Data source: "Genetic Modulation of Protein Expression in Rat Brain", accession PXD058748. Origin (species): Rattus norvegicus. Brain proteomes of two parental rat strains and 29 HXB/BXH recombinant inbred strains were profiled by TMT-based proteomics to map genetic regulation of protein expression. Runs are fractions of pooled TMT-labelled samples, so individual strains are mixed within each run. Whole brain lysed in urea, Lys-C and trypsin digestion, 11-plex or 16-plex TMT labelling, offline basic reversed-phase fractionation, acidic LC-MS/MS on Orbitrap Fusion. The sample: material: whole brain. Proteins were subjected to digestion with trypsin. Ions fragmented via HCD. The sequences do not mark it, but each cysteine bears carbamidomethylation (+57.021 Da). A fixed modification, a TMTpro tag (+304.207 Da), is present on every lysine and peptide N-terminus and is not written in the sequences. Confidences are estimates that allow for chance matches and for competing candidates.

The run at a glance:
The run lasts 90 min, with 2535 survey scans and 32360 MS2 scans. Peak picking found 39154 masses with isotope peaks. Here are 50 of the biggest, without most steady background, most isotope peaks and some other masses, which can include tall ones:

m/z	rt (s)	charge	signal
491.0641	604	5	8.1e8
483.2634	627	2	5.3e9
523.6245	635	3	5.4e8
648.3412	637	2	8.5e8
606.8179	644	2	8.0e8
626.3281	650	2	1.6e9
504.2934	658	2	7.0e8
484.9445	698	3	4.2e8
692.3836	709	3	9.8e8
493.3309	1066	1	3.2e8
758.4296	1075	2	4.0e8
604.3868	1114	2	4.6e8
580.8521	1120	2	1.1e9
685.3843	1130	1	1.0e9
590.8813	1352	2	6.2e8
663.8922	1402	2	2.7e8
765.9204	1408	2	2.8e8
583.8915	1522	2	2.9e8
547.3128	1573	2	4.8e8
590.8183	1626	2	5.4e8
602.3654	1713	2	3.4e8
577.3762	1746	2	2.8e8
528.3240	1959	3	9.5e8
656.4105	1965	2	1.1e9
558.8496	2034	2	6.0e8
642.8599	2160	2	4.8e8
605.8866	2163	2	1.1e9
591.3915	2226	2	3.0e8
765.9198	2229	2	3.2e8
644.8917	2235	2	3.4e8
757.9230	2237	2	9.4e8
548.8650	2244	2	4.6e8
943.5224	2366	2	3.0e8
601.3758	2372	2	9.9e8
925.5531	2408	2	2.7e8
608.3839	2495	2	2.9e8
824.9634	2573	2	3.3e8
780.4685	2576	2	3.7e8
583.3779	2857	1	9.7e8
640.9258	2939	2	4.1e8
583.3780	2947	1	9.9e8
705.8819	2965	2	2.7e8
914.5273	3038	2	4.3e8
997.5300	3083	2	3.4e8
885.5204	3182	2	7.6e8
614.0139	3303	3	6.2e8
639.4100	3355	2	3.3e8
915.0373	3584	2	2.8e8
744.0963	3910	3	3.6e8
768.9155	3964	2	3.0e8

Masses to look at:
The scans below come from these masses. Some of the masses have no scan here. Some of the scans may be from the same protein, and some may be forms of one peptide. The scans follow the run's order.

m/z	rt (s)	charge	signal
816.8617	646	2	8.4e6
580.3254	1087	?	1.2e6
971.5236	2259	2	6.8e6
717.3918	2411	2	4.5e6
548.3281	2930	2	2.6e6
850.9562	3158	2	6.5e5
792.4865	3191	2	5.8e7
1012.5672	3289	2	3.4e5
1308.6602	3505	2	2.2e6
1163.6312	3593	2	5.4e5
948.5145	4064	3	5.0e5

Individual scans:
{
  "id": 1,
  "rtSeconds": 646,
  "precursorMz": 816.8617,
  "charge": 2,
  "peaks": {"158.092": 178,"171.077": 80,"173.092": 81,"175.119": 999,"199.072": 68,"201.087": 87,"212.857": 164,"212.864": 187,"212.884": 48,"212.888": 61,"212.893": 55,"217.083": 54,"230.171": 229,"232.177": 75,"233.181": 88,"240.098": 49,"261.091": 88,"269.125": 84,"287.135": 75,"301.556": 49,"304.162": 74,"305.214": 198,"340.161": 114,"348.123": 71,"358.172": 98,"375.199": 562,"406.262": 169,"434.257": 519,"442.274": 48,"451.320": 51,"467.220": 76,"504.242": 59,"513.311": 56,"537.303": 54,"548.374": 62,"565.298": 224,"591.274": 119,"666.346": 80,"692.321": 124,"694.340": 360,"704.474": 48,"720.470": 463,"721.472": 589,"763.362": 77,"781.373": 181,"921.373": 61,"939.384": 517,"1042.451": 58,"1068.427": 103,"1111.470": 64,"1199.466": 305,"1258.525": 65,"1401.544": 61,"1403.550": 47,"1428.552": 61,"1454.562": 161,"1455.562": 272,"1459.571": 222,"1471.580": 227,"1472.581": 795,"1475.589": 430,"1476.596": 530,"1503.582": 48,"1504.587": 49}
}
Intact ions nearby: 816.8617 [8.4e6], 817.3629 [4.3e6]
What it could be: {"EMESCTSEAER": "99%"}
Protein: Proline dehydrogenase (Prodh, F1MAR6)
Peak labels: 158.092 = y1-NH3, 173.092 = internal EA-CO, 175.119 = y1, 199.072 = internal ES-H2O, 201.087 = internal EA, 217.083 = internal ES, 261.091 = internal ME, 287.135 = y2-NH3, 304.162 = y2, 305.214 = cleaved tag, 348.123 = internal MES, 358.172 = y3-NH3, 375.199 = y3, 406.262 = a1, 434.257 = b1, 504.242 = y4, 537.303 = a2, 565.298 = b2, 591.274 = y5, 666.346 = a3, 692.321 = y6, 694.340 = b3, 763.362 = b4-H2O, 781.373 = b4, 921.373 = y8-H2O, 939.384 = y8, 1042.451 = b6, 1068.427 = y9, 1111.470 = b7-H2O, 1199.466 = y10, 1258.525 = b8

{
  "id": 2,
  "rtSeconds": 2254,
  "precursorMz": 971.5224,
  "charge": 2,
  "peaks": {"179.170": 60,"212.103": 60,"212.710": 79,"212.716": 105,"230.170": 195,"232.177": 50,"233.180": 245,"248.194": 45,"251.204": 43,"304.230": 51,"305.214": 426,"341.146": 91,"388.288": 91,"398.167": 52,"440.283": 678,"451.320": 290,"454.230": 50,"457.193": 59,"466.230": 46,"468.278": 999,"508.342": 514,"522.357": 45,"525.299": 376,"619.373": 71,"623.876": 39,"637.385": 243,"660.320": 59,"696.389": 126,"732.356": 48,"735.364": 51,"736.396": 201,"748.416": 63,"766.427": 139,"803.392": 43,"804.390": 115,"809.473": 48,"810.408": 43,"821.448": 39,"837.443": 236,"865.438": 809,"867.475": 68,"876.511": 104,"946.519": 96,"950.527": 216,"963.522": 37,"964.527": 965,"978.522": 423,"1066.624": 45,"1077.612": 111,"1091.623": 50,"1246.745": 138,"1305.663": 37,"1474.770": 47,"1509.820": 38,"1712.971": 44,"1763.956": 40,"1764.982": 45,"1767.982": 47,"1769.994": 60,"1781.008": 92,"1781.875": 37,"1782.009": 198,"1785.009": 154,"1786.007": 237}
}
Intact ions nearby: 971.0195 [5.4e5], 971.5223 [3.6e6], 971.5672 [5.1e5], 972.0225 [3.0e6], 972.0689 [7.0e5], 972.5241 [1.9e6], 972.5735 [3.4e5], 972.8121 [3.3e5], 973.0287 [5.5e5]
What it could be: {"YGPNELPTEEGK": "99%"}
Protein: Calcium-transporting ATPase (Atp2a3, A0ABK0LLV9)
Peak labels: 212.103 = internal PN, 305.214 = cleaved tag, 341.146 = internal PNE, 398.167 = internal GPNE, 440.283 = a1, 451.320 = y1, 454.230 = internal PNEL, 457.193 = internal PTEE, 468.278 = b1, 508.342 = y2, 525.299 = b2, 619.373 = y3-H2O, 637.385 = y3, 736.396 = b4, 748.416 = y4-H2O, 766.427 = y4, 837.443 = a5, 865.438 = b5, 867.475 = y5, 946.519 = y6-H2O, 950.527 = a6, 964.527 = y6, 978.522 = b6, 1077.612 = y7, 1305.663 = b9, 1474.770 = y11
Likely co-fragmented peptide: YIDITRPQEAK, charge 2, m/z 971.57; its peaks: 522.357 = y2, 696.389 = b3, 809.473 = b4, 876.511 = y5, 1066.624 = b6, 1246.745 = y8

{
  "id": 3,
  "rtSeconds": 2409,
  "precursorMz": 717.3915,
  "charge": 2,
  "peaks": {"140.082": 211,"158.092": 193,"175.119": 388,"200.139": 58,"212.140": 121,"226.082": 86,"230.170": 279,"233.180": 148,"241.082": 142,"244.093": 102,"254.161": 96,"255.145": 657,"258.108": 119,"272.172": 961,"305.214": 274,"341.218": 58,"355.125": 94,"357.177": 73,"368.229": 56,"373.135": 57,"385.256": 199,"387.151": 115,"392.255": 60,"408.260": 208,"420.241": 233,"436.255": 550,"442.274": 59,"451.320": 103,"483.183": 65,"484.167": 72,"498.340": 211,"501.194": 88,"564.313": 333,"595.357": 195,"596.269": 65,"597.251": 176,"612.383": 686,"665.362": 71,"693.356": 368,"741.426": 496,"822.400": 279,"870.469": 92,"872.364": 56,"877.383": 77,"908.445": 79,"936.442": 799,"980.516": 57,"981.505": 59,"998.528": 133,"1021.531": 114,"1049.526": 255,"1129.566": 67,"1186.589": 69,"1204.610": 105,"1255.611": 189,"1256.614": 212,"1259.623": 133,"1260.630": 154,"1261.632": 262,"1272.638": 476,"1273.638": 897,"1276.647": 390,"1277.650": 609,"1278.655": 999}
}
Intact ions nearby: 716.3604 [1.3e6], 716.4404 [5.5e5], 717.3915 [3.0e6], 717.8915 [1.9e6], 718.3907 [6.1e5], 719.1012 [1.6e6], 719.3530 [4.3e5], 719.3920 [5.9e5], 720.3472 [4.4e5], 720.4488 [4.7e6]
What it could be: {"MQEENLIPR": "99%"}
Protein: Leucine-rich PPR motif-containing protein, mitochondrial (Lrpprc, Q5SGE0)
Peak labels: 158.092 = y1-NH3, 175.119 = y1, 226.082 = internal EN-H2O, 244.093 = internal EN, 254.161 = y2-H2O, 255.145 = y2-NH3, 258.108 = internal QE, 272.172 = y2, 305.214 = cleaved tag, 341.218 = internal NLI, 355.125 = internal EEN-H2O, 357.177 = internal ENL, 368.229 = y3-NH3, 373.135 = internal EEN, 385.256 = y3, 387.151 = internal QEE, 408.260 = a1, 436.255 = b1, 498.340 = y4, 501.194 = internal QEEN, 564.313 = b2, 595.357 = y5-NH3, 612.383 = y5, 665.362 = a3, 693.356 = b3, 741.426 = y6, 822.400 = b4, 870.469 = y7, 908.445 = a5, 936.442 = b5, 980.516 = y8-H2O, 981.505 = y8-NH3, 998.528 = y8, 1021.531 = a6, 1049.526 = b6

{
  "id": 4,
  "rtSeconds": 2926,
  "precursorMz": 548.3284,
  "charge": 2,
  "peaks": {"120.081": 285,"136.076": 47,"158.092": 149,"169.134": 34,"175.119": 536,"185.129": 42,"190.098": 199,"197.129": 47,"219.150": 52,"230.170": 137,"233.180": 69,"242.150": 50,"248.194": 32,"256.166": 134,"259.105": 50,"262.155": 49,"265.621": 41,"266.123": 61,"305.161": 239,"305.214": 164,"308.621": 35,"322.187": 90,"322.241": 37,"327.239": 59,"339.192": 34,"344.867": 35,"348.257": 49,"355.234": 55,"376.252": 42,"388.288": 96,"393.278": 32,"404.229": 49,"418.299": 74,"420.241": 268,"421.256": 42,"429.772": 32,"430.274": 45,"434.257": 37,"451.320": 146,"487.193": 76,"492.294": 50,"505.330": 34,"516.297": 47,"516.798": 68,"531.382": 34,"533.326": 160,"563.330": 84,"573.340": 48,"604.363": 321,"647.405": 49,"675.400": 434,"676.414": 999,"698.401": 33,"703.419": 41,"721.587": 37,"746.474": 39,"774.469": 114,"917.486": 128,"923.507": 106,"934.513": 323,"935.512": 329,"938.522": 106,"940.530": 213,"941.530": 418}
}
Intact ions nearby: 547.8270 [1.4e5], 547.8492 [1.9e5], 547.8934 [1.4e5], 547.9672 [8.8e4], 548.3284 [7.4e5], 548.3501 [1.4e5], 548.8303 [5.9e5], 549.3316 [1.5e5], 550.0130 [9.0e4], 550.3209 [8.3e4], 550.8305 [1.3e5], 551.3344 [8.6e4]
What it could be: {"DIAAVFR": "99%"}
Protein: Large ribosomal subunit protein uL10m (Mrpl10, P0C2C4)
Peak labels: 120.081 = imm(F), 158.092 = y1-NH3, 175.119 = y1, 185.129 = internal IA, 242.150 = internal AAV, 256.166 = internal IAA, 305.161 = y2-NH3, 305.214 = cleaved tag, 322.187 = y2, 355.234 = internal IAAV, 404.229 = y3-NH3, 420.241 = b1, 421.256 = y3, 492.294 = y4, 505.330 = a2, 533.326 = b2, 563.330 = y5, 604.363 = b3, 647.405 = a4, 675.400 = b4, 676.414 = y6, 746.474 = a5, 774.469 = b5

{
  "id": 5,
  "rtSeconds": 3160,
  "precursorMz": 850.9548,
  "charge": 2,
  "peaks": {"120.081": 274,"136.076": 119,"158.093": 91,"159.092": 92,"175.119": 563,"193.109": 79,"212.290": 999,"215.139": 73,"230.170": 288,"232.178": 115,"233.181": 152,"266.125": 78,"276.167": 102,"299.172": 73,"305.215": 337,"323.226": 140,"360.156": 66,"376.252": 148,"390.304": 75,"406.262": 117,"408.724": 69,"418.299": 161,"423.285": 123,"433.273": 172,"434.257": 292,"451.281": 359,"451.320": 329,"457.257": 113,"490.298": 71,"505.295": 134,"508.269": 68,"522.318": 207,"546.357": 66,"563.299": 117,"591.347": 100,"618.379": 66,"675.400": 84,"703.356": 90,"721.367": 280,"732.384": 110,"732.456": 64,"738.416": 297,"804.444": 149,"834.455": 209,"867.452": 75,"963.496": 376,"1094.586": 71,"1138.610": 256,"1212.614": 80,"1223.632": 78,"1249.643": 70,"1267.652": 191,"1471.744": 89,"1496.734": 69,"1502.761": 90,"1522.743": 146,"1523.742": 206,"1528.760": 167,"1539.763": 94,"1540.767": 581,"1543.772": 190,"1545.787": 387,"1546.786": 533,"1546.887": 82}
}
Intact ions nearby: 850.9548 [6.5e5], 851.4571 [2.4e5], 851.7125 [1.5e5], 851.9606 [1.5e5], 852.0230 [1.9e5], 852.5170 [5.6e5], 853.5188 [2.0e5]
What it could be: {"EEGTLEFTLTTR": "99%"}
Protein: Chondroitin sulfate proteoglycan 4 (Cspg4, Q00657)
Peak labels: 120.081 = imm(F), 158.093 = y1-NH3, 175.119 = y1, 276.167 = y2, 305.215 = cleaved tag, 406.262 = a1, 434.257 = b1, 490.298 = y4, 563.299 = b2, 591.347 = y5, 703.356 = b4-H2O, 721.367 = b4, 738.416 = y6, 834.455 = b5, 867.452 = y7, 963.496 = b6, 1138.610 = y10, 1249.643 = y11-H2O, 1267.652 = y11

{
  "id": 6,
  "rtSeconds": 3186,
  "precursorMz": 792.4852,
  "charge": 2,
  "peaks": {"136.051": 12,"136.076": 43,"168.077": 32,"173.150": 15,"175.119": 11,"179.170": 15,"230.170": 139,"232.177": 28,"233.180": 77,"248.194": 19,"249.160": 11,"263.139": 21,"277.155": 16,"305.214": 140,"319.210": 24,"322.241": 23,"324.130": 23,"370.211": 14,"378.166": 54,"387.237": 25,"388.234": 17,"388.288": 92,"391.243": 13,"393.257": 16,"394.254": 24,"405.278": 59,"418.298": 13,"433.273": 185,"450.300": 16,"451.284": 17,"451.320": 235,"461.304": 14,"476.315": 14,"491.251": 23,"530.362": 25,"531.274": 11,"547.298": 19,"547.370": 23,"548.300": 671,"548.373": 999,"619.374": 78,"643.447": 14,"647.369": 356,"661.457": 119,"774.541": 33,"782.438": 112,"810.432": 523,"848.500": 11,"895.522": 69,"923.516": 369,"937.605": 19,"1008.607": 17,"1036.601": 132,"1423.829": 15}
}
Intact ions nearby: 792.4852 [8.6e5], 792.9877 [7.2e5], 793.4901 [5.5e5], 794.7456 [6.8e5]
What it could be: {"QDVYLLPK": "99%"}
Protein: S-adenosylhomocysteine hydrolase-like protein 1 (Ahcyl1, B5DFN2)
Peak labels: 136.076 = imm(Y), 249.160 = internal YL-CO, 263.139 = internal VY, 277.155 = internal YL, 305.214 = cleaved tag, 378.166 = internal DVY, 405.278 = a1, 433.273 = b1, 451.320 = y1, 491.251 = internal DVYL, 530.362 = y2-H2O, 531.274 = b2-NH3, 548.300 = b2, 548.373 = y2, 619.374 = a3, 643.447 = y3-H2O, 647.369 = b3, 661.457 = y3, 774.541 = y4, 782.438 = a4, 810.432 = b4, 895.522 = a5, 923.516 = b5, 937.605 = y5, 1008.607 = a6, 1036.601 = b6

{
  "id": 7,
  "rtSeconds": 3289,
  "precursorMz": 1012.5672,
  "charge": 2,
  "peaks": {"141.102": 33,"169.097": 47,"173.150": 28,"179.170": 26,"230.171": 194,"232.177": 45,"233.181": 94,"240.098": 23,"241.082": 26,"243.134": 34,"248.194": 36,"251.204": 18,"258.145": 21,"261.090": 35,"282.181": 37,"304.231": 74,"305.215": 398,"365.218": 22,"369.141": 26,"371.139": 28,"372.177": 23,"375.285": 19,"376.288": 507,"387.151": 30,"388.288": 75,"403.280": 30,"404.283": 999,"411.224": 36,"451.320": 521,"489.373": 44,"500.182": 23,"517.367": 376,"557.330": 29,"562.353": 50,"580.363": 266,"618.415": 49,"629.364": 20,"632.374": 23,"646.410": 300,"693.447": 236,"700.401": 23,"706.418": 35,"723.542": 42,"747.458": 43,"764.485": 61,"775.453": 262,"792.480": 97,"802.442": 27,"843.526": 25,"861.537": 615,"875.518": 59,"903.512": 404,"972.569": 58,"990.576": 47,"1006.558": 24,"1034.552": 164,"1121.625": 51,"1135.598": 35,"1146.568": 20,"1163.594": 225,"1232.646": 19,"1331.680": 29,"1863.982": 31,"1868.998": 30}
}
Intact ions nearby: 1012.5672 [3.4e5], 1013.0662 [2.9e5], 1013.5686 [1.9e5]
What it could be: {"VIEEQMEPALEK": "99%"}
Protein: Leucine-rich PPR motif-containing protein, mitochondrial (Lrpprc, Q5SGE0)
Peak labels: 141.102 = internal PA-CO, 169.097 = internal PA, 243.134 = internal IE, 261.090 = internal ME, 282.181 = internal PAL, 305.215 = cleaved tag, 369.141 = internal EEQ-H2O, 372.177 = internal IEE, 376.288 = a1, 387.151 = internal EEQ, 404.283 = b1, 411.224 = internal EPAL, 451.320 = y1, 489.373 = a2, 517.367 = b2, 562.353 = y2-H2O, 580.363 = y2, 618.415 = a3, 646.410 = b3, 693.447 = y3, 747.458 = y4-NH3, 764.485 = y4, 775.453 = b4, 843.526 = y5-H2O, 861.537 = y5, 875.518 = a5, 903.512 = b5, 972.569 = y6-H2O, 990.576 = y6, 1006.558 = a6, 1034.552 = b6, 1121.625 = y7, 1135.598 = a7, 1146.568 = b7-NH3, 1163.594 = b7, 1232.646 = y8-NH3, 1331.680 = b9

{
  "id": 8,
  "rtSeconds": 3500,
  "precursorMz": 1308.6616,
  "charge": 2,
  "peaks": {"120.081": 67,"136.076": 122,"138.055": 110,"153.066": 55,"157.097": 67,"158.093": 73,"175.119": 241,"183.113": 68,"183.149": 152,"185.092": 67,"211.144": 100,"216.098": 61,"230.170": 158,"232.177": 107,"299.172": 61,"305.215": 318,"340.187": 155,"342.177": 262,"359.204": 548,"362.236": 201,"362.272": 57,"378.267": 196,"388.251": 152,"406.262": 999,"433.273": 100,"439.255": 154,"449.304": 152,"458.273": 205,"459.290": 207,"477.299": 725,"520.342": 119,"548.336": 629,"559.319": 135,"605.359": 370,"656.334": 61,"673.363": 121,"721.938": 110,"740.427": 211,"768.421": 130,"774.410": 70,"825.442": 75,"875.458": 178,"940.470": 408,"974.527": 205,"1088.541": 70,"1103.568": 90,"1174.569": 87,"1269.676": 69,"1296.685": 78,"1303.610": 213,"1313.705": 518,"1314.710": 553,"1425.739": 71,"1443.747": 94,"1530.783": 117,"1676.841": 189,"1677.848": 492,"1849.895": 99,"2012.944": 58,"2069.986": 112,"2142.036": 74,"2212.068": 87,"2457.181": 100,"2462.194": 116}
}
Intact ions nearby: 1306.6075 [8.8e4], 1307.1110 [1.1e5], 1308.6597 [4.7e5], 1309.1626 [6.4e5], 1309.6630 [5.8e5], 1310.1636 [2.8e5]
What it could be: {"TAAGYGDFSEPLEVTTNTVPSR": "99%"}
Protein: receptor protein-tyrosine kinase (Epha4, D3ZZK3)
Peak labels: 120.081 = imm(F), 136.076 = imm(Y), 157.097 = internal PS-CO, 158.093 = y1-NH3, 175.119 = y1, 183.149 = internal PL-CO, 185.092 = internal PS, 211.144 = internal PL, 216.098 = internal TN, 305.215 = cleaved tag, 340.187 = internal EPL, 342.177 = y3-NH3, 359.204 = y3, 378.267 = a1, 406.262 = b1, 439.255 = internal PLEV, 449.304 = a2, 458.273 = y4, 459.290 = b2-H2O, 477.299 = b2, 520.342 = a3, 548.336 = b3, 559.319 = y5, 605.359 = b4, 656.334 = y6-NH3, 673.363 = y6, 740.427 = a5, 768.421 = b5, 774.410 = y7, 825.442 = b6, 875.458 = y8, 940.470 = b7, 974.527 = y9, 1103.568 = y10, 1174.569 = b9, 1296.685 = y12-NH3, 1303.610 = b10, 1313.705 = y12, 1314.710 = y12 iso1, 1676.841 = y15, 2142.036 = b18-NH3

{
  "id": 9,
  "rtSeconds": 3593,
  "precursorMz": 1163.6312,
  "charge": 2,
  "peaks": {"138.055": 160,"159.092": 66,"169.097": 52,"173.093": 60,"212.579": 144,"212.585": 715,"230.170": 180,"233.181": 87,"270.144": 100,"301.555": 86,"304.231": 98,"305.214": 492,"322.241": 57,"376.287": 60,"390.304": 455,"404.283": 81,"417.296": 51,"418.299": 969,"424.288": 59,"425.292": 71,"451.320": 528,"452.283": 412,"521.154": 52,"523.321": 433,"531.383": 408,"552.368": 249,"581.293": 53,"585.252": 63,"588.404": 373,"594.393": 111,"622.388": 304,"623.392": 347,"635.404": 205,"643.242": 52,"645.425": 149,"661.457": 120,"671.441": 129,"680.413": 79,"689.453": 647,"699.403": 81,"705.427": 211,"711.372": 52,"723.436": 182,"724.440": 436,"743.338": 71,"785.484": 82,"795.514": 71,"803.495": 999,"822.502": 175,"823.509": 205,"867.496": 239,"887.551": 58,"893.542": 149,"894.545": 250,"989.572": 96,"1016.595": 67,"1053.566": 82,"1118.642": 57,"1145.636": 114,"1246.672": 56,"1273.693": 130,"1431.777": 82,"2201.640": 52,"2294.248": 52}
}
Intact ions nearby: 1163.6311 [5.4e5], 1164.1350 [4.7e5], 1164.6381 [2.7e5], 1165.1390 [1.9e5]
What it could be: {"LLGTPTEEQWPAM[Oxidation]TK": "99%"}
Protein: Cyclin-dependent kinase 5 (Cdk5, Q03114)
Peak labels: 159.092 = imm(W), 305.214 = cleaved tag, 390.304 = a1, 418.299 = b1, 451.320 = y1, 531.383 = b2, 552.368 = y2, 585.252 = internal PTEEQ, 588.404 = b3, 635.404 = y3-CH4SO, 661.457 = a4, 671.441 = b4-H2O, 689.453 = b4, 699.403 = y3, 803.495 = y5-CH4SO, 867.496 = y5, 887.551 = b6, 989.572 = y6-CH4SO, 1016.595 = b7, 1053.566 = y6, 1145.636 = b8, 1246.672 = y8-CH4SO, 1273.693 = b9

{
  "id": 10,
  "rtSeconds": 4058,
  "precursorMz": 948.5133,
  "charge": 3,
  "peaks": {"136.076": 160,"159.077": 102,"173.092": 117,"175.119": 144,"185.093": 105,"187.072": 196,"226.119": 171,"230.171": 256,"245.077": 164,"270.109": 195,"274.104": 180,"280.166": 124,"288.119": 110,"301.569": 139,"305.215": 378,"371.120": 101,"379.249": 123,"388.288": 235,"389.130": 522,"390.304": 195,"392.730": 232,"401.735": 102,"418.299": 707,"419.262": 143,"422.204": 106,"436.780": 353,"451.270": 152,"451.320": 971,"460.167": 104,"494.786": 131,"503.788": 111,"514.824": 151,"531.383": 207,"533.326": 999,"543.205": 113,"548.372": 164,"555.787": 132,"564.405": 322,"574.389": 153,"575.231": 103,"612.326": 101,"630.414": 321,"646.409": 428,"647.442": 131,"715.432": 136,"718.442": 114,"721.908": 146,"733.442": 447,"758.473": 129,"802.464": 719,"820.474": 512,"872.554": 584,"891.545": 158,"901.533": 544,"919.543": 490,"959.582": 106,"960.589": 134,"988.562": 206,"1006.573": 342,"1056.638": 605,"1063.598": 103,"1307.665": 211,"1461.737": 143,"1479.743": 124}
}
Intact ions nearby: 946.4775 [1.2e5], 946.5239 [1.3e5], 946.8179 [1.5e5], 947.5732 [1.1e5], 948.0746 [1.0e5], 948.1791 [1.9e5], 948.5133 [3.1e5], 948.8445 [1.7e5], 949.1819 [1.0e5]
What it could be: {"LDLSSVSGEDATMLPSPQM[Oxidation]LK": "70%", "LDLSSVSGEDATM[Oxidation]LPSPQMLK": "20%"}
Too few site-determining ions to place the modification firmly.
Protein: Phosphoinositide phospholipase C (Plch2, A0A8I6GLE1)
Peak labels, assuming the first: 159.077 = internal GE-CO, 173.092 = internal AT, 185.093 = internal PS, 187.072 = internal GE, 226.119 = internal PQ, 245.077 = internal ED, 270.109 = internal DAT-H2O, 274.104 = internal SGE, 288.119 = internal DAT, 305.215 = cleaved tag, 389.130 = internal SGED, 390.304 = a1, 418.299 = b1, 451.320 = y1, 533.326 = b2, 564.405 = y2, 646.409 = b3, 647.442 = y3-CH4SO, 715.432 = b4-H2O, 733.442 = b4, 802.464 = b5-H2O, 820.474 = b5, 872.554 = y5-CH4SO, 891.545 = a6, 901.533 = b6-H2O, 919.543 = b6, 959.582 = y6-CH4SO, 988.562 = b7-H2O, 1006.573 = b7, 1056.638 = y7-CH4SO, 1063.598 = b8, 1307.665 = b10, 1461.737 = b12-H2O, 1479.743 = b12

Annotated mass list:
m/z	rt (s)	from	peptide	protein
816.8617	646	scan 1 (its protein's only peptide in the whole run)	EMESCTSEAER	Prodh (rests on one peptide)
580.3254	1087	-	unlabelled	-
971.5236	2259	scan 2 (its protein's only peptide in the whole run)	YGPNELPTEEGK	Atp2a3 (rests on one peptide)
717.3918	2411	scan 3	MQEENLIPR	Lrpprc
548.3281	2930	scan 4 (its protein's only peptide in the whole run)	DIAAVFR	Mrpl10 (rests on one peptide)
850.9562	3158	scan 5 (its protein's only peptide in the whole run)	EEGTLEFTLTTR	Cspg4 (rests on one peptide)
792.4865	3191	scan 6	QDVYLLPK	Ahcyl1
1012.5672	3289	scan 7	VIEEQMEPALEK	Lrpprc
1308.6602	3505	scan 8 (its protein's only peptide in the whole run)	TAAGYGDFSEPLEVTTNTVPSR	Epha4 (rests on one peptide)
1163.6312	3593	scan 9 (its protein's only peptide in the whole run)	LLGTPTEEQWPAM[Oxidation]TK	Cdk5 (rests on one peptide)
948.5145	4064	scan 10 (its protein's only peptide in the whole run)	LDLSSVSGEDATMLPSPQM[Oxidation]LK (site uncertain)	Plch2 (rests on one peptide)

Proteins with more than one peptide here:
- Scans 3 and 7: 2 peptides of Leucine-rich PPR motif-containing protein, mitochondrial (Lrpprc, Q5SGE0). These scans cover residues 980-988 and 1223-1234 of its 1392 residues.